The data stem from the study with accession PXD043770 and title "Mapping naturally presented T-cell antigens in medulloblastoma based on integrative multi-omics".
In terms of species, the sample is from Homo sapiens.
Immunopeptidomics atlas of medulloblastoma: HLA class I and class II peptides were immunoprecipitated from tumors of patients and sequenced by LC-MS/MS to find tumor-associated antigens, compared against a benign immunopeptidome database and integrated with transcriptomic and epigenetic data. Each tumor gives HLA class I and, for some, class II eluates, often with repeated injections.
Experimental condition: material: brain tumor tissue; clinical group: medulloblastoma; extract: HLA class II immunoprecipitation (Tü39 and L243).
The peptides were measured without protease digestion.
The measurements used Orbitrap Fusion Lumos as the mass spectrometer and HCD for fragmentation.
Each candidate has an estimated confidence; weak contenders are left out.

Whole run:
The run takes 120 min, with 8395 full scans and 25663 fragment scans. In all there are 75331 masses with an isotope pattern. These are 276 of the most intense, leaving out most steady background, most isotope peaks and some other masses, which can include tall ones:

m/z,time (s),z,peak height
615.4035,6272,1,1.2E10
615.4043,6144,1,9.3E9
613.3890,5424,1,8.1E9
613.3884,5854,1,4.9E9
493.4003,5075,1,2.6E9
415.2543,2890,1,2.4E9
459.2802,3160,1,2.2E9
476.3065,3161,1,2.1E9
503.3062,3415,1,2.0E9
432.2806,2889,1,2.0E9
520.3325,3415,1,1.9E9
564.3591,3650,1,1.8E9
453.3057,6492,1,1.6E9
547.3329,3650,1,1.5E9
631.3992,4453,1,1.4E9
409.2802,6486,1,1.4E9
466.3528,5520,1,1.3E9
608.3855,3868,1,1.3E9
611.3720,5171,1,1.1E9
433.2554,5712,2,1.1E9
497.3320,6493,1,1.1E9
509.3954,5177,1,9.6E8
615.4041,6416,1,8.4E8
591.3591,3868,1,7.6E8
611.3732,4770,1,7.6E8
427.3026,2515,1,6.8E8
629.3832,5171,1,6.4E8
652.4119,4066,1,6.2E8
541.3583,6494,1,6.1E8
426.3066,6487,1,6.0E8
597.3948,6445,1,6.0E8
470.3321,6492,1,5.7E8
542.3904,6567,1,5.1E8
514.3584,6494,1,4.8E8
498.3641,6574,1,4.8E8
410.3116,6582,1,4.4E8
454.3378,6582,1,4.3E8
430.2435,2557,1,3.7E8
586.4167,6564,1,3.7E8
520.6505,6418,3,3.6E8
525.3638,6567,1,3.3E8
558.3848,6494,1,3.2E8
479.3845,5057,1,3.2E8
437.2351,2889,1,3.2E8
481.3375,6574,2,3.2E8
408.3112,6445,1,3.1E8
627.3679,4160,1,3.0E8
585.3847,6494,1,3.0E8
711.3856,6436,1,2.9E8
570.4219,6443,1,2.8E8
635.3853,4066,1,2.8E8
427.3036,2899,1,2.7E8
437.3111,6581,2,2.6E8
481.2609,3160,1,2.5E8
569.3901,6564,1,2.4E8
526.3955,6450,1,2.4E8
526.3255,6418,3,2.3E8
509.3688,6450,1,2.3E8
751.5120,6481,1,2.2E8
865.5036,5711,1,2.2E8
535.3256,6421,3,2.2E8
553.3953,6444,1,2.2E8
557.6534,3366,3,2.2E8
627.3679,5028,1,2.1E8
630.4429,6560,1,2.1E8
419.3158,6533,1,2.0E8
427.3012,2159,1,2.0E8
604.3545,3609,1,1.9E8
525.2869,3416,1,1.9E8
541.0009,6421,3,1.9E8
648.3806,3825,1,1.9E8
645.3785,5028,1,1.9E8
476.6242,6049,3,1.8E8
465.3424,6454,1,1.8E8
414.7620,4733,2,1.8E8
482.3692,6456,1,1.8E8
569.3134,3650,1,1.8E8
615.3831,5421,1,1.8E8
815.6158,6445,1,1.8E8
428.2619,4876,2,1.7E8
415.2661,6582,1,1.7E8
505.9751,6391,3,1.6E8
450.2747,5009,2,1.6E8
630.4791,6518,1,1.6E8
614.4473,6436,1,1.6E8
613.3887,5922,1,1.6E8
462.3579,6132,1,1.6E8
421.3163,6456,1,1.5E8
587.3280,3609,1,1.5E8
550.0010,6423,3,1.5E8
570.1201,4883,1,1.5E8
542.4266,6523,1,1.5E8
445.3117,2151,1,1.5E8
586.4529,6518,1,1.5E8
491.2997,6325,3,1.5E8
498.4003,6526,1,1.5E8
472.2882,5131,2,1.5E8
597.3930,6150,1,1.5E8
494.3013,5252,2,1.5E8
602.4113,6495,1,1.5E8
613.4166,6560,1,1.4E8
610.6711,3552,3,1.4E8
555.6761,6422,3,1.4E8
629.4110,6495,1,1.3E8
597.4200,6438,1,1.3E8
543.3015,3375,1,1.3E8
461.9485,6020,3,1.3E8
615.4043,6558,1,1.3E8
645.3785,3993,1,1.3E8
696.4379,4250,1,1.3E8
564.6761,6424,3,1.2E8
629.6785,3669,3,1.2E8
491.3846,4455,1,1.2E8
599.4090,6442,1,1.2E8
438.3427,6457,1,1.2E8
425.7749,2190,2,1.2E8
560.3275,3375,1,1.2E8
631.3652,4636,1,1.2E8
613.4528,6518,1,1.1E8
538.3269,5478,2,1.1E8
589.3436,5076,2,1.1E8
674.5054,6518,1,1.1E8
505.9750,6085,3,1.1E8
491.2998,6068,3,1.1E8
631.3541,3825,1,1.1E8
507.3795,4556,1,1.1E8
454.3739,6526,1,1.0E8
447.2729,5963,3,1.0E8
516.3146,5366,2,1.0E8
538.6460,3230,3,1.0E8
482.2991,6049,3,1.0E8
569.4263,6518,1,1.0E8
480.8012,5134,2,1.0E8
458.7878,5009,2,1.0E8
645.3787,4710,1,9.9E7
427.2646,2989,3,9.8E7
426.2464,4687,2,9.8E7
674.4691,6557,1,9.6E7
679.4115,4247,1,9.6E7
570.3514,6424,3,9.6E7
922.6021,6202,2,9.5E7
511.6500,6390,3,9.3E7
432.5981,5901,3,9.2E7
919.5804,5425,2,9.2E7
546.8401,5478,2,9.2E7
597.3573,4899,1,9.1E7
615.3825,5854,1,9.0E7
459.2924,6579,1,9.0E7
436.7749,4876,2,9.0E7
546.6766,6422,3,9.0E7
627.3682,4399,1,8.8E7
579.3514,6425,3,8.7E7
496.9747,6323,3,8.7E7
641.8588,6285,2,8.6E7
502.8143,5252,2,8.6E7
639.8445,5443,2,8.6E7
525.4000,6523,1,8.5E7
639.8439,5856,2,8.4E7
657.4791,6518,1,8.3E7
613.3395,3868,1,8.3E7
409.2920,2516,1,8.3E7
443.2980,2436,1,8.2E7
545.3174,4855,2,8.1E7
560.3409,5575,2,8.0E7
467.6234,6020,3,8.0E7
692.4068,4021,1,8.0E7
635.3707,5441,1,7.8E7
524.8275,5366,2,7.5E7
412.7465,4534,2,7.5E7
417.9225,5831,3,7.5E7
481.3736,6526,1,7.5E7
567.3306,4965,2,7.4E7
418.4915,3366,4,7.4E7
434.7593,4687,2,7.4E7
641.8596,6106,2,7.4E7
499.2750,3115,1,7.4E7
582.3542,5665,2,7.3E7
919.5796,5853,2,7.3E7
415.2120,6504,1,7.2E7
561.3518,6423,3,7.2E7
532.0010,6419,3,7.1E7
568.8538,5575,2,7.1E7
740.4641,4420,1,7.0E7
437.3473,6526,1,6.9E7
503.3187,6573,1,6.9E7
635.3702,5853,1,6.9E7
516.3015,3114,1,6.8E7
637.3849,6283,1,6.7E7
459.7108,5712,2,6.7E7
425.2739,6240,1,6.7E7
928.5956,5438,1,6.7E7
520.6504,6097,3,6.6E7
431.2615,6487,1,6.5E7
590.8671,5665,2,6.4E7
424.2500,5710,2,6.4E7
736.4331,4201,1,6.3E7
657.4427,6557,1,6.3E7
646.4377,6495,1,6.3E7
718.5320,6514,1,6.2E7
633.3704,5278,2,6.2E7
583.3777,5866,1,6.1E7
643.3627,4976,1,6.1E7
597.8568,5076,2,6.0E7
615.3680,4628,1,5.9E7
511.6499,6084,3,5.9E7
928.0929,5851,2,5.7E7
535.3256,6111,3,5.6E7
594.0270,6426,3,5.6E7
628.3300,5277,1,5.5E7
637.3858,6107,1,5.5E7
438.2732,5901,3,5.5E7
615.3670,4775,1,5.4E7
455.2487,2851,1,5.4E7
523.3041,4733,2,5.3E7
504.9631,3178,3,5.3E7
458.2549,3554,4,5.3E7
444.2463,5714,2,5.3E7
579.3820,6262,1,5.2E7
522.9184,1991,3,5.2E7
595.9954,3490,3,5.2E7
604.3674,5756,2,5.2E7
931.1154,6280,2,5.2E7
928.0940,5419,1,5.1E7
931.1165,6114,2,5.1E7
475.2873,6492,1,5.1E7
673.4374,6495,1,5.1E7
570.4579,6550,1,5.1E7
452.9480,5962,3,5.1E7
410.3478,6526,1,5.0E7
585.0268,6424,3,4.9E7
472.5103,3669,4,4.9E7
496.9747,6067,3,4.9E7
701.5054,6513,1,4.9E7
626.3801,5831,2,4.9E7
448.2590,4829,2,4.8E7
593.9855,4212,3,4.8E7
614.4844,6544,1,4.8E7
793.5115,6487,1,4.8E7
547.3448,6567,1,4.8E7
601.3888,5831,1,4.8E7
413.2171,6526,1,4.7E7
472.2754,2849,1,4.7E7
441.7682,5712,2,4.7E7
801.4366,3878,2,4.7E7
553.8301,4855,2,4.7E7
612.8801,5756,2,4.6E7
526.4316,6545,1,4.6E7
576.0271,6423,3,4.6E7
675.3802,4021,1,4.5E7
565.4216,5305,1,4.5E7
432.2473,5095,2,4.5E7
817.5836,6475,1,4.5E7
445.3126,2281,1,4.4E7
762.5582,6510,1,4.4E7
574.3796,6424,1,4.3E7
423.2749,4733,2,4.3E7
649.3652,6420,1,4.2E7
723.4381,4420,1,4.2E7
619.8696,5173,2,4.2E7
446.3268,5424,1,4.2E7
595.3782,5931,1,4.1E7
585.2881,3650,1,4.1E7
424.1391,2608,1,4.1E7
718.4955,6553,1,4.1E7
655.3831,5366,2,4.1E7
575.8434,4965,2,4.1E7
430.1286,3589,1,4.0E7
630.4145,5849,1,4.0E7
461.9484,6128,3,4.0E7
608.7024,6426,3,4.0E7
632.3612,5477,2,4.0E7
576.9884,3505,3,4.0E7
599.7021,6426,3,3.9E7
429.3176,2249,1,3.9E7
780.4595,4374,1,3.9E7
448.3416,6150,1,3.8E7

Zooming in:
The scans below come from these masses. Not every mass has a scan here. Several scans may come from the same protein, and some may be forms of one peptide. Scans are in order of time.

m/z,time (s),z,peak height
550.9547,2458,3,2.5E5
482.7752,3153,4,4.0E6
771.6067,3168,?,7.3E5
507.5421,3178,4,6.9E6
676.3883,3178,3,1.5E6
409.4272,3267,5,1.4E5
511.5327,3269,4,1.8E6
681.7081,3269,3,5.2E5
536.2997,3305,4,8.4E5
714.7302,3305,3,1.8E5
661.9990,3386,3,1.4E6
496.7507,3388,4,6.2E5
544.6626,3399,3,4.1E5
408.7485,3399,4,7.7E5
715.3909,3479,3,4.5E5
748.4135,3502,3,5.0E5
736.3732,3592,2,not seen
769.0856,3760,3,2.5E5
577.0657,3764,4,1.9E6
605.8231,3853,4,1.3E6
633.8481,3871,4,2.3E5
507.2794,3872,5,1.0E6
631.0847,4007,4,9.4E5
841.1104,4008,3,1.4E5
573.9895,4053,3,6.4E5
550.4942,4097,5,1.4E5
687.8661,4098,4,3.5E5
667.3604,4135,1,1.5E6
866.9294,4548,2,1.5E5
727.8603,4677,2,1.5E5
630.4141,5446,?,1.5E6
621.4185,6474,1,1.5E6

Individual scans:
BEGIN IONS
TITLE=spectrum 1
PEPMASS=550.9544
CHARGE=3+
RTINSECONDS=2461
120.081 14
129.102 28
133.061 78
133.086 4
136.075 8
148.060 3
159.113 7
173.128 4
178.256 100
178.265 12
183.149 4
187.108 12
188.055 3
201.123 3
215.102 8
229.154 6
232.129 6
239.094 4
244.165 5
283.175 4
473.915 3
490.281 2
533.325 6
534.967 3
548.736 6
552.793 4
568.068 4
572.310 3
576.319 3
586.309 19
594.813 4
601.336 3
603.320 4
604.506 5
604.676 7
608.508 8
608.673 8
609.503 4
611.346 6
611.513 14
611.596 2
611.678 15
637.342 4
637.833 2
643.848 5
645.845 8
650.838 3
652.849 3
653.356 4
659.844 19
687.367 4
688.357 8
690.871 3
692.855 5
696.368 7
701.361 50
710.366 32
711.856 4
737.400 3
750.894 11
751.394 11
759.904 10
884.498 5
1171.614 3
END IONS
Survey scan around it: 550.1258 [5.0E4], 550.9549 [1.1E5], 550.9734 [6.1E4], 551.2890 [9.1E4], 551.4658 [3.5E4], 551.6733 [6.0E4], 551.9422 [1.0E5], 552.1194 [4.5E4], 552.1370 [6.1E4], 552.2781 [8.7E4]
Identified fragments: {"y1": 133.061, "b12-H2O++": 701.361, "b12++": 710.366, "b10++": 586.309, "b11++": 659.844, "imm(F)": 120.081, "a2": 187.108, "b13-NH3++": 751.394, "b13-H2O++": 750.894, "b13++": 759.904, "imm(Y)": 136.075, "b2": 215.102, "y2": 232.129, "b7": 884.498, "int. TV-CO": 173.128, "int. TV": 201.123, "b10": 1171.614, "b11-H2O++": 650.838}
ID: DVKKLYHSEAFTVN
Match probability: 0.90

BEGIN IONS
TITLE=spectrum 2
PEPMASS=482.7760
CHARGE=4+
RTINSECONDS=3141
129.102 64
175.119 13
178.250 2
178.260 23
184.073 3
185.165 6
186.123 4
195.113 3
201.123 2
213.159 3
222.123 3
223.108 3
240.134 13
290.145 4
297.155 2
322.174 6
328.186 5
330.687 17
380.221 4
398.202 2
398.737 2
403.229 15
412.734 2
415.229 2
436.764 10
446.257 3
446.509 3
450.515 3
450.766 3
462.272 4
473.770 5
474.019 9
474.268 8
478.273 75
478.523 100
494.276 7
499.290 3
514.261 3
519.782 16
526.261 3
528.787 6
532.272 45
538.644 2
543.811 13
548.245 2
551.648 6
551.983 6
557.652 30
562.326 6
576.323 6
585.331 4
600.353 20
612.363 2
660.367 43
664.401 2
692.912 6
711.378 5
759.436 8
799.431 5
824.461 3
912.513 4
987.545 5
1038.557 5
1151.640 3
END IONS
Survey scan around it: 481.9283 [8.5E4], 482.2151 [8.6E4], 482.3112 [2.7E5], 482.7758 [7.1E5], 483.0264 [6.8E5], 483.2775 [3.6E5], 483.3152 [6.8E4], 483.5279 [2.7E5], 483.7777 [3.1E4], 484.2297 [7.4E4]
Identified fragments: {"p-NH3++++": 478.523, "p-H2O++++": 478.273, "y4": 532.272, "y5": 660.367, "y15+++": 557.652, "y10++": 600.353, "y5++": 330.687, "b10-H2O++": 519.782, "y3": 403.229, "y9++": 543.811, "y1": 175.119, "b2-H2O": 240.134, "y7++": 436.764, "y6": 759.436, "y8++": 494.276, "y12++": 692.912, "y5-NH3++": 322.174, "b10++": 528.787, "int. IV-CO": 185.165, "b11-H2O++": 576.323, "y8": 987.545, "int. IVD": 328.186, "b7-H2O": 711.378, "b10-H2O": 1038.557, "y12+++": 462.272, "b11++": 585.331, "int. KG": 186.123, "y2": 290.145, "y6++": 380.221, "b11-H2O": 1151.640, "y16++++": 450.515, "b5-H2O": 526.261, "y16++++ isotope": 450.766, "y4-H2O": 514.261, "int. IV": 213.159, "b8-H2O": 824.461, "b4-H2O": 398.202, "y14+++": 538.644, "b3-H2O": 297.155, "int. KGTQ": 415.229, "b8-H2O++": 412.734, "y11++": 664.401}
ID: EKGTQGKIVDLVKELDR
Match probability: 0.99

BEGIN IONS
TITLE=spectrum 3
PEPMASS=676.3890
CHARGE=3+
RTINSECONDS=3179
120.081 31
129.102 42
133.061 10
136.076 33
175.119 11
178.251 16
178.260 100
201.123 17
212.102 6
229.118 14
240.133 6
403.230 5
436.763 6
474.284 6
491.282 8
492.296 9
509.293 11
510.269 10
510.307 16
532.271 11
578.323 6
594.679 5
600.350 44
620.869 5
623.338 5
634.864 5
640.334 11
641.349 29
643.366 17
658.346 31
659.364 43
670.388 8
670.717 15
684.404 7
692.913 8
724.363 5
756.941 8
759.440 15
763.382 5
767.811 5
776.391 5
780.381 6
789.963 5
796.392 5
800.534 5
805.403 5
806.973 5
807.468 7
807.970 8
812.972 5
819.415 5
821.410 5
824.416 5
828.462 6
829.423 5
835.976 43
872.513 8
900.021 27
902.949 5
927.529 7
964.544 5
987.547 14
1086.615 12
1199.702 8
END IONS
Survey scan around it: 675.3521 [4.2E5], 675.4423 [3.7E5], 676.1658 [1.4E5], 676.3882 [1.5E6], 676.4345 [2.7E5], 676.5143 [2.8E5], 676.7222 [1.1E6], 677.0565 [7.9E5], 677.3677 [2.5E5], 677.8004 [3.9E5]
Against scan 2, the neutral mass is about 99.07 Da heavier. Shared peaks include scan 2's y1, y3, y4, y6, y7++, y8, y10++ and y12++. Moved by the same mass, divided by the ion's charge: that scan's b10++ to 578.323 (b11++ here), b11++ to 634.864 (b12++ here).
Identified fragments: {"y10++": 600.350, "y15++": 835.976, "y16++": 900.021, "y17+++": 643.366, "a2": 201.123, "y6": 759.440, "p-NH3+++": 670.717, "b2": 229.118, "y8": 987.547, "y9": 1086.615, "y4": 532.271, "y1": 175.119, "y12++": 692.913, "y13++": 756.941, "y14++ isotope": 807.970, "p-H2O+++": 670.388, "y7": 872.513, "y10": 1199.702, "y14++": 807.468, "b13++": 684.404, "y7++": 436.763, "b8": 828.462, "b11++": 578.323, "y17++": 964.544, "b12++": 634.864, "b15++": 812.972, "y3": 403.230}
ID: VEKGTQGKIVDLVKELDR
Match probability: 0.99

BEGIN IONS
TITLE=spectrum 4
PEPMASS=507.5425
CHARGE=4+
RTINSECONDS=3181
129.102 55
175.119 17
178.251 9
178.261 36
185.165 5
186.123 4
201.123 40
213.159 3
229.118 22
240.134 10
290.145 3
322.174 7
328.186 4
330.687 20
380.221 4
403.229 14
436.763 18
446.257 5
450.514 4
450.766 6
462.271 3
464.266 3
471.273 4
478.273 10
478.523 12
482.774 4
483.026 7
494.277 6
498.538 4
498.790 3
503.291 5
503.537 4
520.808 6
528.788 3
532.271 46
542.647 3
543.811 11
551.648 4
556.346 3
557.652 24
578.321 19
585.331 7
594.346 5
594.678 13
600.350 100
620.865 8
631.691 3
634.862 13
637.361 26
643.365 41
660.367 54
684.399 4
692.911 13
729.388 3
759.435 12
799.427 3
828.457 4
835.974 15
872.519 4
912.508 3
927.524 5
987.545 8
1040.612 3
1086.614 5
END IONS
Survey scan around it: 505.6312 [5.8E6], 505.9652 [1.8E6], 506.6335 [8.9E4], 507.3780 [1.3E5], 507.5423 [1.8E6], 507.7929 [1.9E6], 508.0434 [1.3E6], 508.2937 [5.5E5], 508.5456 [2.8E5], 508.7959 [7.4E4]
Same neutral mass as scan 3, in a different charge state and at about the same time. Recurring here: that scan's y7, y7++, y8, y9, y10++, y12++, y15++ and y17+++.
Identified fragments: {"y10++": 600.350, "y5": 660.367, "y4": 532.271, "y17+++": 643.365, "a2": 201.123, "y15+++": 557.652, "b2": 229.118, "y5++": 330.687, "b11++": 578.321, "y7++": 436.763, "y1": 175.119, "y15++": 835.974, "y3": 403.229, "b12++": 634.862, "y12++": 692.911, "y6": 759.435, "y9++": 543.811, "y8": 987.545, "y17++++ isotope": 483.026, "b6++": 322.174, "y8++": 494.277, "y16++++ isotope": 450.766, "b10++": 520.808, "int. IV-CO": 185.165, "y9": 1086.614, "b13++": 684.399, "y6++": 380.221, "int. IVD": 328.186, "b9++": 471.273, "y17++++": 482.774, "y7": 872.519, "y16++++": 450.514, "int. KG": 186.123, "b8": 828.457, "int. IV": 213.159, "y12+++": 462.271, "y2": 290.145, "b10": 1040.612}
ID: VEKGTQGKIVDLVKELDR
Match probability: 0.99

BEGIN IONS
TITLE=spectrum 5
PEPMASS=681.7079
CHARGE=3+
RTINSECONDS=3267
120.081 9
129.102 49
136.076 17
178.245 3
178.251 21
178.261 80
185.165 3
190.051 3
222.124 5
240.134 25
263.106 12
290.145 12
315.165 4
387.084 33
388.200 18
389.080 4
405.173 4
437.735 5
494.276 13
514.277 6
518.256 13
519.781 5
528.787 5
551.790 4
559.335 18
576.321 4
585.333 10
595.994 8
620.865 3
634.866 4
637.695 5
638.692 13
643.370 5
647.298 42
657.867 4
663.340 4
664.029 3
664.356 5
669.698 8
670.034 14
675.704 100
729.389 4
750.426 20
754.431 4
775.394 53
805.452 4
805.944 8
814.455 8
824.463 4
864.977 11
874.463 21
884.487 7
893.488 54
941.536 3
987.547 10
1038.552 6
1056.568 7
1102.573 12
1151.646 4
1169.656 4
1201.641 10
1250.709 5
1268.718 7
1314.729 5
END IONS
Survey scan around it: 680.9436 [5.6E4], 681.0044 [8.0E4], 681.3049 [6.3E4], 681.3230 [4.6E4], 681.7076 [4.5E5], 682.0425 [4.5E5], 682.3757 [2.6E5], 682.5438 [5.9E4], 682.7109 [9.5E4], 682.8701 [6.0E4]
Against scan 2, the neutral mass is about 115.03 Da heavier. Recurring here: that scan's b10++ and b11++. Shifted by that mass: that scan's y1 to 290.145 (y2 here), y2 to 405.173 (y3 here), y3 to 518.256 (y4 here), y4 to 647.298 (y5 here), y5 to 775.394 (y6 here).
Identified fragments: {"p-H2O+++": 675.704, "y16++": 893.488, "y6": 775.394, "y5": 647.298, "b2-H2O": 240.134, "y7": 874.463, "y13++": 750.426, "y6++": 388.200, "y4": 518.256, "y17+++": 638.692, "y8++": 494.276, "y9": 1102.573, "y2": 290.145, "y15++": 864.977, "y10": 1201.641, "y8": 987.547, "b11++": 585.333, "y14++": 814.455, "y14-NH3++": 805.944, "y16+++": 595.994, "b10": 1056.568, "y16-H2O++": 884.487, "b12": 1268.718, "b10-H2O": 1038.552, "b10-H2O++": 519.781, "y7++": 437.735, "b10++": 528.787, "y11": 1314.729, "b12-H2O": 1250.709, "b11-H2O++": 576.321, "y3": 405.173, "b11-H2O": 1151.646, "y9++": 551.790, "b12++": 634.866, "y11++": 657.867, "b11": 1169.656, "b7": 729.389, "b8-H2O": 824.463, "b3": 315.165, "y14-H2O++": 805.452, "b14-H2O++": 754.431, "b9": 941.536}
ID: EKGTQGKIVDLVKELDRD
Match probability: 0.99

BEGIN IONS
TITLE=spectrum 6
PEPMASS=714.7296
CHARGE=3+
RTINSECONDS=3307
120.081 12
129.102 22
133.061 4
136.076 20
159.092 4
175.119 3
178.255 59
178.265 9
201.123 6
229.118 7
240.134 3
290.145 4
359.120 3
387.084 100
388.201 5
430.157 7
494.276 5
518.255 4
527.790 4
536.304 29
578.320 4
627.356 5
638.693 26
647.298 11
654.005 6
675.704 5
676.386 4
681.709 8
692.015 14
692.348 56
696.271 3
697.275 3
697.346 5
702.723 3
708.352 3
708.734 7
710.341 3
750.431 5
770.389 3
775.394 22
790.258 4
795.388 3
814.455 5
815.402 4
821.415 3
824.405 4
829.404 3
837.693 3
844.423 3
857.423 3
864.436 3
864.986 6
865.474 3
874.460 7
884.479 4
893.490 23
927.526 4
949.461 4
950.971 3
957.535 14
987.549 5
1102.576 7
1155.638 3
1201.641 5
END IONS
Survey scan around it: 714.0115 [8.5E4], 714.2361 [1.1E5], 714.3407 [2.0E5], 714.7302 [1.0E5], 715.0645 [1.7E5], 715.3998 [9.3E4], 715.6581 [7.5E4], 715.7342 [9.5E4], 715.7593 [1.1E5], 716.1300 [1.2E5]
Against scan 5, this peptide measures about 99.07 Da heavier. The peaks in common include that scan's y8++, y9, y10, y13++, y14++, y15++, y16++ and y17+++. Shifted by that mass, divided by the ion's charge: that scan's b10 to 1155.638 (b11 here), b10++ to 578.320 (b11++ here).
Identified fragments: {"y17+++": 638.693, "y16++": 893.490, "y6": 775.394, "y17++": 957.535, "y5": 647.298, "y18+++": 681.709, "p-H2O+++": 708.734, "b2": 229.118, "y7": 874.460, "y9": 1102.576, "y15++": 864.986, "a2": 201.123, "y10": 1201.641, "y8++": 494.276, "y13++": 750.431, "y6++": 388.201, "y8": 987.549, "y14++": 814.455, "y4": 518.255, "b11++": 578.320, "y16-H2O++": 884.479, "y2": 290.145, "b11": 1155.638}
ID: VEKGTQGKIVDLVKELDRD
Match probability: 0.99

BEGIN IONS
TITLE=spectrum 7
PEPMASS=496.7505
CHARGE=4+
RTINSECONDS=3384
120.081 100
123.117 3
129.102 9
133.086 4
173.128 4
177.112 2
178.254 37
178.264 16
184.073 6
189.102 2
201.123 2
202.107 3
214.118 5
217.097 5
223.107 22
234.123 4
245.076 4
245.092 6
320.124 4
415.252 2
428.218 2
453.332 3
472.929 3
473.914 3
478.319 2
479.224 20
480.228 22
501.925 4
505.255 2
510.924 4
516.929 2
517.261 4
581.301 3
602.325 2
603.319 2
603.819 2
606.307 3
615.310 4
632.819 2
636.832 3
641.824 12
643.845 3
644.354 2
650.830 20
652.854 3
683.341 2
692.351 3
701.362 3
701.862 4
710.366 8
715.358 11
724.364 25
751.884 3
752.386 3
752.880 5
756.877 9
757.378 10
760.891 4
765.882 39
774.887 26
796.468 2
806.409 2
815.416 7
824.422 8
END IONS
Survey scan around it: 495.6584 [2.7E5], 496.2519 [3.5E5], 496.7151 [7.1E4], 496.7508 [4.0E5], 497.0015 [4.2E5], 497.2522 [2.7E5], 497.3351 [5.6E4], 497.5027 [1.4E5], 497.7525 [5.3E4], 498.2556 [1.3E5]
Identified fragments: {"imm(F)": 120.081, "b13-H2O++": 765.882, "b13++": 774.887, "b12++": 724.364, "y2": 223.107, "b11++": 650.830, "b11-H2O++": 641.824, "b12-H2O++": 715.358, "y13++ isotope": 757.378, "y13++": 756.877, "b14++": 824.422, "b14-H2O++": 815.416, "int. VN": 214.118, "b10++": 615.310, "int. TV-CO": 173.128, "y3-NH3": 320.124, "b2": 245.076, "b13+++ isotope": 517.261, "b10-H2O++": 606.307, "b13+++": 516.929, "int. TV": 201.123}
ID: EDVKKLYHSEAFTVNFG
Match probability: 0.99

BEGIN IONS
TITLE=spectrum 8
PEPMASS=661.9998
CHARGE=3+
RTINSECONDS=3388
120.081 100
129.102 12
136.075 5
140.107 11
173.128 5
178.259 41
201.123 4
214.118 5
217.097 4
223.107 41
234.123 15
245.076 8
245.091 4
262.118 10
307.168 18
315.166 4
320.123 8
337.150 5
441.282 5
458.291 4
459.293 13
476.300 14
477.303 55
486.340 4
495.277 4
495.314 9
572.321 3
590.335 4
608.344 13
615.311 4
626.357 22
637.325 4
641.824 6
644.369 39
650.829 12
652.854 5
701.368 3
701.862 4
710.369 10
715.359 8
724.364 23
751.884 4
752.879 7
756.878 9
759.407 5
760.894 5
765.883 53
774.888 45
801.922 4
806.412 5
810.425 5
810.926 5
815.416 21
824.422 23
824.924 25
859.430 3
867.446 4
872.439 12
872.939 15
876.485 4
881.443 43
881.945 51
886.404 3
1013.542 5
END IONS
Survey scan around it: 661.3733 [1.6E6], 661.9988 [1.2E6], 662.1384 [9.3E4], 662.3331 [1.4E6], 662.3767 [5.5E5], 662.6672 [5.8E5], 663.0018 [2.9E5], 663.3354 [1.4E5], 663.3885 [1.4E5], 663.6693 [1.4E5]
The same neutral mass as scan 7, at another charge and at about the same time. Shared peaks include that scan's b2, b10++, b11++, b12++, b13++, b14++, y2 and y13++.
Identified fragments: {"imm(F)": 120.081, "b13-H2O++": 765.883, "b15++ isotope": 881.945, "b13++": 774.888, "b15++": 881.443, "y2": 223.107, "b14++ isotope": 824.924, "b12++": 724.364, "b14++": 824.422, "b14-H2O++": 815.416, "b15-H2O++ isotope": 872.939, "int. NF-CO": 234.123, "b11++": 650.829, "b15-H2O++": 872.439, "int. NF": 262.118, "y13++": 756.878, "y3-NH3": 320.123, "b12-H2O++": 715.359, "b2": 245.076, "b11-H2O++": 641.824, "imm(Y)": 136.075, "int. VN": 214.118, "y3": 337.150, "int. TV-CO": 173.128, "b8": 1013.542, "int. TV": 201.123, "b10++": 615.311, "int. TVN": 315.166, "b7": 876.485}
ID: EDVKKLYHSEAFTVNFG
Match probability: 0.99

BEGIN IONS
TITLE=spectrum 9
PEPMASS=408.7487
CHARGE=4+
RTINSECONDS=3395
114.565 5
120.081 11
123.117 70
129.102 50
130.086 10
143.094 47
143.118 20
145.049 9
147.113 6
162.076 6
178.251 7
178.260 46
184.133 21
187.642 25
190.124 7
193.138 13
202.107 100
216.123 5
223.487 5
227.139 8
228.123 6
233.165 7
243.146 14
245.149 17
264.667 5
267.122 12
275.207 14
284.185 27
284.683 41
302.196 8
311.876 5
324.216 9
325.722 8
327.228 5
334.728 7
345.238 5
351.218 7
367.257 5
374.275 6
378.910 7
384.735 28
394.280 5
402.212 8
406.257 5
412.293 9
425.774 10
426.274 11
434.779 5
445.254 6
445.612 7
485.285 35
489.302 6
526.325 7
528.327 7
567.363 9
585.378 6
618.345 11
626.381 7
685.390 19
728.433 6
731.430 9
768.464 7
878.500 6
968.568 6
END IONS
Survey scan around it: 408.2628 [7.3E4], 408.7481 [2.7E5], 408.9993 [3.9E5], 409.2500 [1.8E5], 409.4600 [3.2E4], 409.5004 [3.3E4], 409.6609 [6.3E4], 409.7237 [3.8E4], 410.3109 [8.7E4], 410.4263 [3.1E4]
Identified fragments: {"y1-H2O": 129.102, "y3++": 187.642, "a2": 143.118, "y2": 275.207, "y5": 618.345, "imm(F)": 120.081, "y1-NH3": 130.086, "b4": 412.293, "y6": 731.430, "b6": 626.381, "y1": 147.113, "y7": 878.500, "y4": 489.302, "y3": 374.275, "b4-H2O": 394.280}
ID: GLKLVDKFLEDVKK
Match probability: 0.99

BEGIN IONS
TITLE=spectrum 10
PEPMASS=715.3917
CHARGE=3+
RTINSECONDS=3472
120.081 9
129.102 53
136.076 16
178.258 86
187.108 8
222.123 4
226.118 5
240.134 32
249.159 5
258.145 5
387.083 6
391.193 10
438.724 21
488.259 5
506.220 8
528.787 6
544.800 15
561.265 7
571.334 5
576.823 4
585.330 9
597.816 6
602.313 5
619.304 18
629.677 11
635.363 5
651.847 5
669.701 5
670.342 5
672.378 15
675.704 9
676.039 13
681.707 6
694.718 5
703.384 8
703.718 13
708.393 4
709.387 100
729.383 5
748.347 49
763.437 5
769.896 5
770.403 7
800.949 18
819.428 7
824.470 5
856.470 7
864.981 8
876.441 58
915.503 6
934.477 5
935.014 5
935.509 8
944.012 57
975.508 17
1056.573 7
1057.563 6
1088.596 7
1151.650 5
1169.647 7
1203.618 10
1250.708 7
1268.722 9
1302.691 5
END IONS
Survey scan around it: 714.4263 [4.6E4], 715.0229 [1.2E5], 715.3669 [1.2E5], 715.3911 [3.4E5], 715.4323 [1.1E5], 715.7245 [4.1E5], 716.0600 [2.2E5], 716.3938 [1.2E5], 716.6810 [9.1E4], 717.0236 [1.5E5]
Relative to scan 5, the neutral mass is about 101.05 Da heavier. The peaks in common include scan 5's b7, b10, b10++, b11, b11++ and b12. Moved by the same mass: scan 5's y2 to 391.193 (y3 here), y3 to 506.220 (y4 here), y4 to 619.304 (y5 here), y5 to 748.347 (y6 here), y6 to 876.441 (y7 here).
Identified fragments: {"p-H2O+++": 709.387, "y7": 876.441, "y17++": 944.012, "y6": 748.347, "b2-H2O": 240.134, "y7++": 438.724, "y14++": 800.949, "y5": 619.304, "y8": 975.508, "y18+++": 672.378, "y9++": 544.800, "y17+++": 629.677, "y3": 391.193, "y10": 1203.618, "b11++": 585.330, "b12": 1268.722, "y4": 506.220, "y17-H2O++ isotope": 935.509, "y15++": 864.981, "b10": 1056.573, "y9": 1088.596, "y15-NH3++": 856.470, "b12-H2O": 1250.708, "b11": 1169.647, "b10++": 528.787, "y16++": 915.503, "y11": 1302.691, "b11-H2O": 1151.650, "y10++": 602.313, "y17-H2O++": 935.014, "y11++": 651.847, "b7": 729.383, "b2": 258.145, "y8++": 488.259, "b14++": 763.437, "y12++": 708.393}
ID: EKGTQGKIVDLVKELDRDT
Match probability: 0.99

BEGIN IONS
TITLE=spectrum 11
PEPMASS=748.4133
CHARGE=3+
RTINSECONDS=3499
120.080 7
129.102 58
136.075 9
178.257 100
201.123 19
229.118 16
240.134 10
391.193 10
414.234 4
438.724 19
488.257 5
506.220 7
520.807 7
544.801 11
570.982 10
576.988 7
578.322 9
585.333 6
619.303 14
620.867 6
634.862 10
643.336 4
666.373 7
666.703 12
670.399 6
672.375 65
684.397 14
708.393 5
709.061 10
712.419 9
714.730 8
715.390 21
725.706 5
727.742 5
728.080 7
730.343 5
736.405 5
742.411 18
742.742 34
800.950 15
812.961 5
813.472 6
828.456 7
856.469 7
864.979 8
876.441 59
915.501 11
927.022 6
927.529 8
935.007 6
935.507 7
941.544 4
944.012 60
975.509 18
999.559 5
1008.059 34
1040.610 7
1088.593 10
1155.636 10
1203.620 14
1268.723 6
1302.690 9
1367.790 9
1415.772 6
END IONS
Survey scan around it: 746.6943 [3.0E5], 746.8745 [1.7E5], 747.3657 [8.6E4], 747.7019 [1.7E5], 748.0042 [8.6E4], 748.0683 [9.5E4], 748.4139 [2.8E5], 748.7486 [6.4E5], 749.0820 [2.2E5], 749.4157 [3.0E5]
Compared with scan 10, the neutral mass is about 99.06 Da heavier. Recurring here: that scan's y10, y11, y12++, y14++, y15++, y16++, y17++ and y18+++. Shifted by that mass, divided by the ion's charge: that scan's b7 to 828.456 (b8 here), b10 to 1155.636 (b11 here), b10++ to 578.322 (b11++ here), b11 to 1268.723 (b12 here), b11++ to 634.862 (b12++ here).
Identified fragments: {"y18+++": 672.375, "y17++": 944.012, "y7": 876.441, "y18++": 1008.059, "p-NH3+++": 742.742, "y19+++": 715.390, "y7++": 438.724, "a2": 201.123, "y8": 975.509, "p-H2O+++": 742.411, "b2": 229.118, "y14++": 800.950, "y5": 619.303, "y10": 1203.620, "b13++": 684.397, "y16++": 915.501, "y9++": 544.801, "y9": 1088.593, "b11": 1155.636, "b12++": 634.862, "y3": 391.193, "b13": 1367.790, "b11++": 578.322, "y11": 1302.690, "b17++ isotope": 927.529, "y15++": 864.979, "y15-NH3++": 856.469, "b10": 1040.610, "y17-NH3++": 935.507, "y4": 506.220, "b10++": 520.807, "b8": 828.456, "b17++": 927.022, "b12": 1268.723, "y12": 1415.772, "y17-H2O++": 935.007, "y6-H2O": 730.343, "y12++": 708.393, "y8++": 488.257, "b15++": 812.961, "b4": 414.234, "b9": 941.544, "b6": 643.336}
ID: VEKGTQGKIVDLVKELDRDT
Match probability: 0.99

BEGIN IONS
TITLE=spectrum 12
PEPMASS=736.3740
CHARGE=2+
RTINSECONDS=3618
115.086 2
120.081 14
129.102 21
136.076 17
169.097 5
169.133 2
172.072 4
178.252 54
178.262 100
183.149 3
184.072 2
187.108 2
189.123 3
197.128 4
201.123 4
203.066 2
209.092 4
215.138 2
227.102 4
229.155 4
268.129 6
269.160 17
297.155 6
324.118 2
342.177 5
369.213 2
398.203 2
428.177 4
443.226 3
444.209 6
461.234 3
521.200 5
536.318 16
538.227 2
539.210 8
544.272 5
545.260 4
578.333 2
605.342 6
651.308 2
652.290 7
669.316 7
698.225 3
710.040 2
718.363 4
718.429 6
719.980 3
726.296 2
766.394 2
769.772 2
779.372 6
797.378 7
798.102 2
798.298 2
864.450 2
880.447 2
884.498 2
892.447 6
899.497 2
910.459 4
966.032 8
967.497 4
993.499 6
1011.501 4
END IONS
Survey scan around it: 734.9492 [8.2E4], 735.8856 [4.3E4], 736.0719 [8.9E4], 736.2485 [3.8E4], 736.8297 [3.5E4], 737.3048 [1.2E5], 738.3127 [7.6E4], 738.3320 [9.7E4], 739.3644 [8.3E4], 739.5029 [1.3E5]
Identified fragments: {"b5-NH3": 539.210, "b6": 669.316, "b7": 797.378, "b6-NH3": 652.290, "y5-NH3": 444.209, "b7-H2O": 779.372, "b9-H2O": 993.499, "b8-H2O": 892.447, "y6-H2O": 544.272, "y4-H2O": 342.177, "b4": 428.177, "b8": 910.459, "y6-NH3": 545.260, "b9": 1011.501, "b2-NH3": 209.092, "y5": 461.234, "y2": 189.123, "y5-H2O": 443.226, "b5-H2O": 538.227, "b6-H2O": 651.308, "b3-NH3": 324.118}
ID: QPDSQLQLTTGNGL
Match probability: 0.90

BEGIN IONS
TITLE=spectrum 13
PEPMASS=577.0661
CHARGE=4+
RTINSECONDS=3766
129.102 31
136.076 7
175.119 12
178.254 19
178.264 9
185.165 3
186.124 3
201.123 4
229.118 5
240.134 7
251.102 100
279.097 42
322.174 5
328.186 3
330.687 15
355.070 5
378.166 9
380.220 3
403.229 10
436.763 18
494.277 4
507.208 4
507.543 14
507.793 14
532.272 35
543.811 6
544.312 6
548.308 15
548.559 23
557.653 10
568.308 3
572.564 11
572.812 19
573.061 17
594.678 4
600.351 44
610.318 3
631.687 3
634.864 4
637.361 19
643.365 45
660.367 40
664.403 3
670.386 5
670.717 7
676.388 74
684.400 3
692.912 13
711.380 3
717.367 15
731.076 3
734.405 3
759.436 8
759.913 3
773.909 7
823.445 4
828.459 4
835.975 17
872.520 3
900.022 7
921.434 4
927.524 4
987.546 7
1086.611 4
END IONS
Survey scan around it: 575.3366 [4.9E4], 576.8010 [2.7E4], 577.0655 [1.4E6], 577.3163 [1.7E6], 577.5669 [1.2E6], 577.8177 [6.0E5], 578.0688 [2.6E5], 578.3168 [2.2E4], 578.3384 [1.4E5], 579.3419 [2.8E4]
Compared with scan 3, this peptide measures about 278.09 Da heavier. Shared peaks include scan 3's y7++, y8, y9, y10++, y12++, y15++, y16++ and y17+++. Moved by the same mass, divided by the ion's charge: scan 3's b2 to 507.208 (b4 here), b11++ to 717.367 (b13++ here), b12++ to 773.909 (b14++ here), b13++ to 823.445 (b15++ here).
Identified fragments: {"a2": 251.102, "y18+++": 676.388, "y17+++": 643.365, "y10++": 600.351, "b2": 279.097, "y5": 660.367, "y4": 532.272, "y19++++ isotope": 548.559, "p-NH3++++": 572.812, "y7++": 436.763, "p-NH3++++ isotope": 573.061, "y15++": 835.975, "y5++": 330.687, "y19++++": 548.308, "b13++": 717.367, "y18++++ isotope": 507.793, "y18++++": 507.543, "y12++": 692.912, "y1": 175.119, "p-H2O++++": 572.564, "y15+++": 557.653, "y3": 403.229, "b3": 378.166, "y6": 759.436, "b14++": 773.909, "y16++": 900.022, "y8": 987.546, "imm(Y)": 136.076, "y9++ isotope": 544.312, "y9++": 543.811, "int. VE": 229.118, "y5-NH3++": 322.174, "y9": 1086.611, "b15++": 823.445, "y8++": 494.277, "b4": 507.208, "int. VE-CO": 201.123, "b8": 921.434, "b11++": 610.318, "y11++": 664.403, "int. IVD": 328.186, "y7": 872.520, "y12-NH3++": 684.400, "y6++": 380.220, "int. KG": 186.124}
ID: DYVEKGTQGKIVDLVKELDR
Match probability: 0.99

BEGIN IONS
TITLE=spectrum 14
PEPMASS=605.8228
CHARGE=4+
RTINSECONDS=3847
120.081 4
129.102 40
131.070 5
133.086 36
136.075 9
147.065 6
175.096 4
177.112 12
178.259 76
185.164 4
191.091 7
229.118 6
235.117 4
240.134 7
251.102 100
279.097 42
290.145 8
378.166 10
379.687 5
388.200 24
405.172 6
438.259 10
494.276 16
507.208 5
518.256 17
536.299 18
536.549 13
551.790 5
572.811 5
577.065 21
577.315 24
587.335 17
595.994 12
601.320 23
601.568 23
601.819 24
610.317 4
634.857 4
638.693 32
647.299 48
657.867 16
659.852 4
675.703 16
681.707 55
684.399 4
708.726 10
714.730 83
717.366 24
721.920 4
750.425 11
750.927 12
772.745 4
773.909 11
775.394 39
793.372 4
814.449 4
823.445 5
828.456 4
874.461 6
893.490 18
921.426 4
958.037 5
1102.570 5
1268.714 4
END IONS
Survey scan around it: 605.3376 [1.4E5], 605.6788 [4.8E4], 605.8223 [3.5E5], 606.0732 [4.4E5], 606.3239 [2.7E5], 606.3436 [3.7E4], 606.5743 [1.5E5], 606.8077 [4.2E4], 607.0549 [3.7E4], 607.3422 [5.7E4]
Compared with scan 13, the neutral mass is about 115.03 Da heavier. Shared peaks include scan 13's b2, b3, b4, b8, b11++, b13++, b14++ and b15++. Shifted by that mass, divided by the ion's charge: that scan's y1 to 290.145 (y2 here), y3 to 518.256 (y4 here), y4 to 647.299 (y5 here), y5 to 775.394 (y6 here), y5++ to 388.200 (y6++ here).
Identified fragments: {"a2": 251.102, "y19+++": 714.730, "y18+++": 681.707, "y5": 647.299, "b2": 279.097, "y6": 775.394, "y17+++": 638.693, "y6++": 388.200, "y20++++ isotope": 577.315, "p-NH3++++ isotope": 601.819, "b13++": 717.366, "p-NH3++++": 601.568, "y10++": 601.320, "y20++++": 577.065, "y19++++": 536.299, "y16++": 893.490, "y4": 518.256, "y8++": 494.276, "y11++": 657.867, "y19++++ isotope": 536.549, "y16+++": 595.994, "y13++ isotope": 750.927, "b14++": 773.909, "y13++": 750.425, "b3": 378.166, "imm(Y)": 136.075, "y2": 290.145, "y7": 874.461, "int. VE": 229.118, "y3": 405.172, "y9++": 551.790, "y9": 1102.570, "b15++": 823.445, "y6-NH3++": 379.687, "b4": 507.208, "y14++": 814.449, "b11++": 610.317, "b8": 921.426, "b12++": 659.852, "b7": 793.372, "y12++": 721.920}
ID: DYVEKGTQGKIVDLVKELDRD
Match probability: 0.99

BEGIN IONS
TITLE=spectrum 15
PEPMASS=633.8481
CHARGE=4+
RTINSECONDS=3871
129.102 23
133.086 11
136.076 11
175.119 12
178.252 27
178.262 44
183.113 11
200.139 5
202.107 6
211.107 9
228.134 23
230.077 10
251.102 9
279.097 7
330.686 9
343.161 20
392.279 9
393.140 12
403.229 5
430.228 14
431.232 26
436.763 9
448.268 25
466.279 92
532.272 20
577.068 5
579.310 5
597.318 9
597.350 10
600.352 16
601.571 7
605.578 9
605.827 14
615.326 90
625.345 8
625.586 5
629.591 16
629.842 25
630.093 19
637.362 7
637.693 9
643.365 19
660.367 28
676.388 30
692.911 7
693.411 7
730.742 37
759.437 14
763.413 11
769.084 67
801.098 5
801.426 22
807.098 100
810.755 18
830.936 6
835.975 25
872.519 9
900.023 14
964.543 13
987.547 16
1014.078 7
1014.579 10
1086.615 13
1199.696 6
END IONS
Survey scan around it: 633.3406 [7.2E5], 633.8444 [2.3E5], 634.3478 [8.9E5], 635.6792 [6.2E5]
Compared with scan 13, the neutral mass is about 227.13 Da heavier. Shared peaks include scan 13's y8, y9, y10++, y12++, y15++, y16++, y17+++ and y18+++. Shifted by that mass, divided by the ion's charge: scan 13's b13++ to 830.936 (b15++ here).
Identified fragments: {"y21+++": 807.098, "y20+++": 769.084, "y19+++": 730.742, "y18+++": 676.388, "y5": 660.367, "y15++": 835.975, "p-NH3++++ isotope": 629.842, "b2": 228.134, "b3": 343.161, "y4": 532.272, "y17+++": 643.365, "p-NH3++++ 2nd isotope": 630.093, "y10++": 600.352, "p-NH3++++": 629.591, "y8": 987.547, "y16++": 900.023, "y21++++ isotope": 605.827, "y6": 759.437, "y17++": 964.543, "y9": 1086.615, "y1": 175.119, "int. NDY": 393.140, "imm(Y)": 136.076, "int. ND": 230.077, "y18++ isotope": 1014.579, "b2-NH3": 211.107, "y7++": 436.763, "y7": 872.519, "y5++": 330.686, "int. DY-CO": 251.102, "y21++++": 605.578, "y12++ isotope": 693.411, "int. DY": 279.097, "y12++": 692.911, "y18++": 1014.078, "y10": 1199.696, "b15++": 830.936, "y3": 403.229, "a2": 200.139, "y20++++": 577.068}
ID: INDYVEKGTQGKIVDLVKELDR
Match probability: 0.99

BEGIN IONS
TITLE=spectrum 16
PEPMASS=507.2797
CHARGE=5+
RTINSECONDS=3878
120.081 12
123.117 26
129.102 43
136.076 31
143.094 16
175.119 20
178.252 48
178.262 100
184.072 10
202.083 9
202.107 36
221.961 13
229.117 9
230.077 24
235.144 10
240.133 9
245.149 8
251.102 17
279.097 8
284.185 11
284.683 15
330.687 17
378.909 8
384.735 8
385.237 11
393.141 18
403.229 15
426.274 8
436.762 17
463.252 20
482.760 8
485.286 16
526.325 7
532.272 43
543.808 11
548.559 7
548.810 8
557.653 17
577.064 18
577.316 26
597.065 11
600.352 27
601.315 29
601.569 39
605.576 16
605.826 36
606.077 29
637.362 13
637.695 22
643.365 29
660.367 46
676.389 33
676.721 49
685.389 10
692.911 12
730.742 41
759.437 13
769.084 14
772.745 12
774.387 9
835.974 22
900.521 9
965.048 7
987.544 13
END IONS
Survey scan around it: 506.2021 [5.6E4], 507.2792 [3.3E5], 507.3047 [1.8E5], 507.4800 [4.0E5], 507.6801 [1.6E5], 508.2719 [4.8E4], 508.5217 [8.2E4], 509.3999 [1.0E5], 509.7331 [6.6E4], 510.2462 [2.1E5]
The same neutral mass as scan 15, at another charge and at about the same time. Recurring here: scan 15's y8, y10++, y12++, y15++, y17+++, y18+++, y19+++ and y20+++.
Identified fragments: {"y18+++ isotope": 676.721, "y5": 660.367, "y4": 532.272, "y19+++": 730.742, "y18+++": 676.389, "imm(Y)": 136.076, "y17+++": 643.365, "y10++": 600.352, "y15++": 835.974, "y1": 175.119, "int. NDY": 393.141, "y5++": 330.687, "y7++": 436.762, "y15+++": 557.653, "y3": 403.229, "y20+++": 769.084, "y6": 759.437, "y8": 987.544, "y12++": 692.911, "y9++": 543.808}
ID: INDYVEKGTQGKIVDLVKELDR
Match probability: 0.99

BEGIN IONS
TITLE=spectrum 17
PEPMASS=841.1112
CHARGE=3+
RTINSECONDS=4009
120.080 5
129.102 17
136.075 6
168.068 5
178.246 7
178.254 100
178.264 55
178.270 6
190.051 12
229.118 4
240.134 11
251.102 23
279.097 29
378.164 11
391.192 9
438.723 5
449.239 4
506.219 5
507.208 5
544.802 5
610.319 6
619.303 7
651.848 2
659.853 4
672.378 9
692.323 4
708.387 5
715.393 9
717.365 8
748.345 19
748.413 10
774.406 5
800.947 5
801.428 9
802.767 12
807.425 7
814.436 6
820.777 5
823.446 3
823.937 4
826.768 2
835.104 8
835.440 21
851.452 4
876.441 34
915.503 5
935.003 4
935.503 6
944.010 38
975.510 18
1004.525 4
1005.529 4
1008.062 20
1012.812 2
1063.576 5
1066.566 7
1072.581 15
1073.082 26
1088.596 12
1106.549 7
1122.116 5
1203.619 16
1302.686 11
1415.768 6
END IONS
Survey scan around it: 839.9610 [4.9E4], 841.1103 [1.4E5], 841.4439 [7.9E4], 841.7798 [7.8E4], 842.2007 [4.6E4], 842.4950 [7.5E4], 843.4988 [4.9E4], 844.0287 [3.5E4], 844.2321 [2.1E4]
Against scan 14, the neutral mass is about 101.05 Da heavier. Shared peaks include scan 14's b2, b3, b4, b11++, b12++, b13++ and b15++. Shifted by that mass: that scan's y2 to 391.192 (y3 here), y3 to 506.219 (y4 here), y4 to 619.303 (y5 here), y5 to 748.345 (y6 here), y6 to 876.441 (y7 here).
Identified fragments: {"y17++": 944.010, "y7": 876.441, "b2": 279.097, "y19++ isotope": 1073.082, "a2": 251.102, "p-NH3+++": 835.440, "y18++": 1008.062, "y6": 748.345, "y8": 975.510, "y10": 1203.619, "y19++": 1072.581, "y21+++": 802.767, "y9": 1088.596, "y11": 1302.686, "b3": 378.164, "y20+++": 748.413, "y19+++": 715.393, "y3": 391.192, "b13++": 717.365, "p-H2O+++": 835.104, "b10": 1106.549, "y5": 619.303, "imm(Y)": 136.075, "y12": 1415.768, "b15-H2O++": 814.436, "y17-NH3++": 935.503, "b11++": 610.319, "y4": 506.219, "y20++": 1122.116, "y14++": 800.947, "y12++": 708.387, "b4": 507.208, "y16++": 915.503, "y7++": 438.723, "y19-H2O++": 1063.576, "y9++": 544.802, "int. VE": 229.118, "b6": 692.323, "y17-H2O++": 935.003, "b12++": 659.853, "b15++": 823.446, "y11++": 651.848}
ID: DYVEKGTQGKIVDLVKELDRDT
Match probability: 0.99

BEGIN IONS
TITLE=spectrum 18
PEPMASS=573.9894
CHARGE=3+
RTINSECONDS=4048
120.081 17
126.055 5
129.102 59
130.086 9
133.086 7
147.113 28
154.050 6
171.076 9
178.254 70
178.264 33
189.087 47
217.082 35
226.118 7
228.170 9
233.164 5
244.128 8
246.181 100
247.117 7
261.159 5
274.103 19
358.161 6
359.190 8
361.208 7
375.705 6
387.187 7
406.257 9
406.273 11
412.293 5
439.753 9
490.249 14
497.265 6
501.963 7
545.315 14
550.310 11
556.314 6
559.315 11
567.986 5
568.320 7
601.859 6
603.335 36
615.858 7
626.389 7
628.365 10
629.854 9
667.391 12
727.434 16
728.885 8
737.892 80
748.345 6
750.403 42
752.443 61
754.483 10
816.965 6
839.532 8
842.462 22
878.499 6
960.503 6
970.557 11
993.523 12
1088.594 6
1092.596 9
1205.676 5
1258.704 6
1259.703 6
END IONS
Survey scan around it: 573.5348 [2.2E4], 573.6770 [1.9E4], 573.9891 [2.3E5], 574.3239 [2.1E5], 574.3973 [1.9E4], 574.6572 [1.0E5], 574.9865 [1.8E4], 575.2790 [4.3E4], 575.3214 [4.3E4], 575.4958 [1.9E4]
Identified fragments: {"y2": 246.181, "b13++": 737.892, "y13++": 752.443, "y1-H2O": 129.102, "a2": 189.087, "y6": 750.403, "y5": 603.335, "b2": 217.082, "y1": 147.113, "b8": 842.462, "b3": 274.103, "imm(F)": 120.081, "b7": 727.434, "y4": 490.249, "y11++": 667.391, "y8": 993.523, "b10++": 559.315, "b10-H2O++": 550.310, "b9": 970.557, "b6": 628.365, "y7++": 439.753, "y2-H2O": 228.170, "y1-NH3": 130.086, "y9": 1092.596, "b13-H2O++": 728.885, "a4": 359.190, "int. DK": 244.128, "y13+++": 501.963, "p-H2O+++ isotope": 568.320, "b11++": 615.858, "y3": 361.208, "b4": 387.187, "y7": 878.499, "y6++": 375.705, "y8++": 497.265, "int. LED": 358.161, "y14++": 816.965, "int. FL": 261.159, "int. FL-CO": 233.164, "p-H2O+++": 567.986, "y10": 1205.676, "int. GLKL": 412.293}
ID: SEGLKLVDKFLEDVK
Match probability: 0.99

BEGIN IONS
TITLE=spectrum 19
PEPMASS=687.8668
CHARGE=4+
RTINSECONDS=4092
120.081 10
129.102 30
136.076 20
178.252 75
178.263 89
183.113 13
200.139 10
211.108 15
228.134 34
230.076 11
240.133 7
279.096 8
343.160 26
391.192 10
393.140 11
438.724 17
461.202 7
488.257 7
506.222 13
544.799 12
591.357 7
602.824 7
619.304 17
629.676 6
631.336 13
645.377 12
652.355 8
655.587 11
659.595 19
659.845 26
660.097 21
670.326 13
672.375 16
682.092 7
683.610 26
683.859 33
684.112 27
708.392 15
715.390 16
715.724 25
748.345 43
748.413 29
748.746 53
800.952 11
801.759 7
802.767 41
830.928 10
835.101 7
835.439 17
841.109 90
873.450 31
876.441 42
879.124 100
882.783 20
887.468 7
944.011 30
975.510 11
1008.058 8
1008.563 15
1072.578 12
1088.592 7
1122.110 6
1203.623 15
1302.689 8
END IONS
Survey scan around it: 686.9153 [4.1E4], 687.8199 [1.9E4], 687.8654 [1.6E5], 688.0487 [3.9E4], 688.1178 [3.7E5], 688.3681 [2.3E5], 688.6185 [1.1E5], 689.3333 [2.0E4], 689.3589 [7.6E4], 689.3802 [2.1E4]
Against scan 15, this peptide measures about 216.07 Da heavier. Recurring here: scan 15's b2, b3 and b15++. Moved by the same mass, divided by the ion's charge: that scan's y1 to 391.192 (y3 here), y3 to 619.304 (y5 here), y4 to 748.345 (y6 here), y5 to 876.441 (y7 here), y5++ to 438.724 (y7++ here).
Identified fragments: {"y23+++": 879.124, "y22+++": 841.109, "b20+++ isotope": 748.746, "y6": 748.345, "y7": 876.441, "y21+++": 802.767, "b2": 228.134, "p-NH3++++ isotope": 683.859, "y17++": 944.011, "b20+++": 748.413, "p-NH3++++ 2nd isotope": 684.112, "p-NH3++++": 683.610, "y23++++ isotope": 659.845, "b3": 343.160, "y19+++ isotope": 715.724, "y23++++ 2nd isotope": 660.097, "imm(Y)": 136.076, "y23++++": 659.595, "y5": 619.304, "y7++": 438.724, "y18+++": 672.375, "y19+++": 715.390, "y10": 1203.623, "y18++ isotope": 1008.563, "b2-NH3": 211.108, "y12++": 708.392, "b4": 506.222, "y9++": 544.799, "y19++": 1072.578, "y14++": 800.952, "int. NDY": 393.140, "y8": 975.510, "int. ND": 230.076, "b15++": 830.928, "a2": 200.139, "y3": 391.192, "int. DY": 279.096, "y11": 1302.689, "y18++": 1008.058, "b16++": 887.468, "y8++": 488.257, "y9": 1088.592, "y17+++": 629.676, "b20++": 1122.110}
ID: INDYVEKGTQGKIVDLVKELDRDT
Match probability: 0.99

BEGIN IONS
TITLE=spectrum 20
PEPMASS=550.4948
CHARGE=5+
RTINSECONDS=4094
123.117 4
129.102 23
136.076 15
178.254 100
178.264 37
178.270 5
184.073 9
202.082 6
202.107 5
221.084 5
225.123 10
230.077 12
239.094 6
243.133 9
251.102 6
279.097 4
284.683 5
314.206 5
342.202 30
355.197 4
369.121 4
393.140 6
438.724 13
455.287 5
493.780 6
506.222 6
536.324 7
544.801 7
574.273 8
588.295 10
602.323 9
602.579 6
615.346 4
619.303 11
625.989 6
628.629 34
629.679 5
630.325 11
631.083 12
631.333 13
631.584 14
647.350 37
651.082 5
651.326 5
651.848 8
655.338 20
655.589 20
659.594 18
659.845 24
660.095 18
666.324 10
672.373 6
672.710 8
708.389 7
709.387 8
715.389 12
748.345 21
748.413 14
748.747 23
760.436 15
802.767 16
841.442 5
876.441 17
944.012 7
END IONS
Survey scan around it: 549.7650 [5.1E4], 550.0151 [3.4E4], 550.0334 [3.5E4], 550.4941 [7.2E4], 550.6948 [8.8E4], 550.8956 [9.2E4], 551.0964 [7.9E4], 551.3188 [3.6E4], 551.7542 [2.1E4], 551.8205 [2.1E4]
Same neutral mass as scan 19, in a different charge state and at about the same time. Recurring here: that scan's y7++, y9++, y12++, y17++, y17+++, y18+++, y19+++ and y21+++.
Identified fragments: {"b20+++ isotope": 748.747, "y6": 748.345, "y7": 876.441, "y21+++": 802.767, "imm(Y)": 136.076, "b20+++": 748.413, "y7++": 438.724, "y19+++": 715.389, "y5": 619.303, "y11++": 651.848, "y18+++ isotope": 672.710, "y9++": 544.801, "y12++": 708.389, "y17++": 944.012, "int. NDY": 393.140, "b4": 506.222, "y18+++": 672.373, "y17+++": 629.679}
ID: INDYVEKGTQGKIVDLVKELDRDT
Match probability: 0.99

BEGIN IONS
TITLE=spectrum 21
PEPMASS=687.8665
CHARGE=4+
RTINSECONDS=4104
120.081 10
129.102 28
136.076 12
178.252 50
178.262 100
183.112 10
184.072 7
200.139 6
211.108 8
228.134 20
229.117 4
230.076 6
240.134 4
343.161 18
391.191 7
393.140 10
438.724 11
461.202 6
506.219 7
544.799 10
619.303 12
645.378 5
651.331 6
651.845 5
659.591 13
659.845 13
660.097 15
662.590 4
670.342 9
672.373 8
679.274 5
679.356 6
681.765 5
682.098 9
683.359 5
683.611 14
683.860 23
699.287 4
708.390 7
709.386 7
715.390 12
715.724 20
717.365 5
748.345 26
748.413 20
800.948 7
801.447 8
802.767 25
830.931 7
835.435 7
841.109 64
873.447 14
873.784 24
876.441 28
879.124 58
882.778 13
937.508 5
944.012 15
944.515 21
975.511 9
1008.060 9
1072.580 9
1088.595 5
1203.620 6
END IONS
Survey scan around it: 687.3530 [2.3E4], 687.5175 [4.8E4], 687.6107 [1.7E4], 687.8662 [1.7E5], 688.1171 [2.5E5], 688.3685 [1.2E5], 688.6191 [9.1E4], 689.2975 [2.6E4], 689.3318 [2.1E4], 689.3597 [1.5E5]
The same neutral mass as scan 20, in a different charge state and at about the same time. The peaks in common include scan 20's y7++, y9++, y11++, y12++, y17++, y18+++, y19+++ and y21+++.
Identified fragments: {"y22+++": 841.109, "y23+++": 879.124, "y7": 876.441, "y6": 748.345, "y21+++": 802.767, "p-NH3++++ isotope": 683.860, "y17++ isotope": 944.515, "y19+++ isotope": 715.724, "b2": 228.134, "b20+++": 748.413, "b3": 343.161, "y23++++ 2nd isotope": 660.097, "y17++": 944.012, "p-NH3++++": 683.611, "y23++++ isotope": 659.845, "y23++++": 659.591, "imm(Y)": 136.076, "y19+++": 715.390, "y5": 619.303, "y7++": 438.724, "int. NDY": 393.140, "y9++": 544.799, "y8": 975.511, "y19++": 1072.580, "y18++": 1008.060, "y14++ isotope": 801.447, "y18+++": 672.373, "b2-NH3": 211.108, "y3": 391.191, "b4": 506.219, "b15++": 830.931, "y12++": 708.390, "y14++": 800.948, "int. ND": 230.076, "a2": 200.139, "y10": 1203.620, "y11++": 651.845, "p-H2O++++": 683.359, "y9": 1088.595, "int. VE": 229.117}
ID: INDYVEKGTQGKIVDLVKELDRDT
Match probability: 0.99

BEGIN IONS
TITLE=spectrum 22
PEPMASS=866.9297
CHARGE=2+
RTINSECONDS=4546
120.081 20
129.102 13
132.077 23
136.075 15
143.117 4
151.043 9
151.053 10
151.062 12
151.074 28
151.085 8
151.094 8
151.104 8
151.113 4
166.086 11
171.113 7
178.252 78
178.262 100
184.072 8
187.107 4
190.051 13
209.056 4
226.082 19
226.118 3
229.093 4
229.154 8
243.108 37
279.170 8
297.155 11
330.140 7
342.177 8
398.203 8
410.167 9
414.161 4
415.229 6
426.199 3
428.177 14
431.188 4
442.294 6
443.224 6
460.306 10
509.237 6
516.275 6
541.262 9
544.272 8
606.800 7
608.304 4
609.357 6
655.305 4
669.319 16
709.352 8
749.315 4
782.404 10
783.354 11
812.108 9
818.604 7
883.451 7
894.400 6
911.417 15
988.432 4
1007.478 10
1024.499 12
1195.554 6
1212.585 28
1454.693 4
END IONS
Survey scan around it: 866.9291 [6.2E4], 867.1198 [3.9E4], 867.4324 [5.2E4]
Identified fragments: {"b2": 243.108, "imm(F)": 120.081, "b2-NH3": 226.082, "int. PDSQLQ": 669.319, "b8": 911.417, "int. QPDS": 428.177, "b9": 1024.499, "b7": 783.354, "y1": 166.086, "b9-NH3": 1007.478, "int. PDSQL": 541.262, "y2": 279.170, "int. GNGL": 342.177, "y7": 709.352, "int. TGNG": 330.140, "b8-NH3": 894.400, "int. GNG": 229.093, "b14": 1454.693, "y6": 608.304}
ID: NQPDSQLQLTTGNGLF
Match probability: 0.90

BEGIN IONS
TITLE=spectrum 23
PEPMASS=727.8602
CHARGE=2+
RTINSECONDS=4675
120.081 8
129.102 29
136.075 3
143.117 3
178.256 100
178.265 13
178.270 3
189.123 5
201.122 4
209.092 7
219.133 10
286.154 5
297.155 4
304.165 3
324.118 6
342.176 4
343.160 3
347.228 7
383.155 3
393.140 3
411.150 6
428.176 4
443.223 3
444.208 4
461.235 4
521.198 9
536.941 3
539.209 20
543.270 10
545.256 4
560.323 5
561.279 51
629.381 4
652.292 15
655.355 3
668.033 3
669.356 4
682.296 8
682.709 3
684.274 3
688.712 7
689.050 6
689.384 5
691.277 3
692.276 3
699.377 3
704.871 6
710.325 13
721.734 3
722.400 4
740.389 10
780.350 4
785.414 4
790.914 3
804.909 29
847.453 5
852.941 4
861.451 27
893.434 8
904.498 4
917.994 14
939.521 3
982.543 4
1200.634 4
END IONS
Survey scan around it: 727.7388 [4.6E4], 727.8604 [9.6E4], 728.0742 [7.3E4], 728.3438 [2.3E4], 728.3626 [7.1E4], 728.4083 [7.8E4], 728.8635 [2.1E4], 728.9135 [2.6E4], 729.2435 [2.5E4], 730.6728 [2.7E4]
Relative to scan 12, the neutral mass is about 17.03 Da lighter. The peaks in common include that scan's y2 and y5. Moved by the same mass: scan 12's b4 to 411.150, b6 to 652.292, b7 to 780.350, b8 to 893.434.
Identified fragments: {"b5": 539.209, "b6": 652.292, "b5-H2O": 521.198, "b8": 893.434, "b2": 209.092, "b3": 324.118, "b4": 411.150, "y2": 189.123, "y4-H2O": 342.176, "y8-H2O": 785.414, "y5-NH3": 444.208, "b7": 780.350, "y5": 461.235, "y6-NH3": 545.256, "y4-NH3": 343.160, "a4": 383.155, "b4-H2O": 393.140, "y5-H2O": 443.223}
ID: [-17.0265]-QPDSQLQLTTGNGL
Match probability: 0.99

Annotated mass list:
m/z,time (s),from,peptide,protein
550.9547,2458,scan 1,DVKKLYHSEAFTVN,SERPINA1
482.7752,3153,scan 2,EKGTQGKIVDLVKELDR,SERPINA1
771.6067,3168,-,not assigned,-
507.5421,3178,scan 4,VEKGTQGKIVDLVKELDR,SERPINA1
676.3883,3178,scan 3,VEKGTQGKIVDLVKELDR,SERPINA1
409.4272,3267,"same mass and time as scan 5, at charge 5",EKGTQGKIVDLVKELDRD,SERPINA1
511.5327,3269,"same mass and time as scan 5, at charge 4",EKGTQGKIVDLVKELDRD,SERPINA1
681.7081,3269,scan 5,EKGTQGKIVDLVKELDRD,SERPINA1
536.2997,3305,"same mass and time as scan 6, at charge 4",VEKGTQGKIVDLVKELDRD,SERPINA1
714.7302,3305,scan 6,VEKGTQGKIVDLVKELDRD,SERPINA1
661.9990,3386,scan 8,EDVKKLYHSEAFTVNFG,SERPINA1
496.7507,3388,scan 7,EDVKKLYHSEAFTVNFG,SERPINA1
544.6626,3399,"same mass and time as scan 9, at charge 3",GLKLVDKFLEDVKK,SERPINA1
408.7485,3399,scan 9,GLKLVDKFLEDVKK,SERPINA1
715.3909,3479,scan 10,EKGTQGKIVDLVKELDRDT,SERPINA1
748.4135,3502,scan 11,VEKGTQGKIVDLVKELDRDT,SERPINA1
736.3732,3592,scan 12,QPDSQLQLTTGNGL,SERPINA1
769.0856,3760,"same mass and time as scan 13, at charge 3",DYVEKGTQGKIVDLVKELDR,SERPINA1
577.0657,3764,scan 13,DYVEKGTQGKIVDLVKELDR,SERPINA1
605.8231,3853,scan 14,DYVEKGTQGKIVDLVKELDRD,SERPINA1
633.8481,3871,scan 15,INDYVEKGTQGKIVDLVKELDR,SERPINA1
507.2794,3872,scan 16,INDYVEKGTQGKIVDLVKELDR,SERPINA1
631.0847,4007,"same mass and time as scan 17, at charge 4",DYVEKGTQGKIVDLVKELDRDT,SERPINA1
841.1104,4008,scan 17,DYVEKGTQGKIVDLVKELDRDT,SERPINA1
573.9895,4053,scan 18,SEGLKLVDKFLEDVK,SERPINA1
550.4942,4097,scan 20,INDYVEKGTQGKIVDLVKELDRDT,SERPINA1
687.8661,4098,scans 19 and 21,INDYVEKGTQGKIVDLVKELDRDT,SERPINA1
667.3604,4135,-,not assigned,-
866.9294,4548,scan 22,NQPDSQLQLTTGNGLF,SERPINA1
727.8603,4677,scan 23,[-17.0265]-QPDSQLQLTTGNGL,SERPINA1
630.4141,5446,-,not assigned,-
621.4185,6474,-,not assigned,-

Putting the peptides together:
- Scans 1, 2, 3, 4, 5, 6, 7, 8, 9, 10, 11, 12, 13, 14, 15, 16, 17, 18, 19, 20, 21, 22 and 23: 17 peptides of Alpha-1-antitrypsin (SERPINA1, P01009). These scans cover residues 128-143, 145-172 and 181-204 of its 418 residues.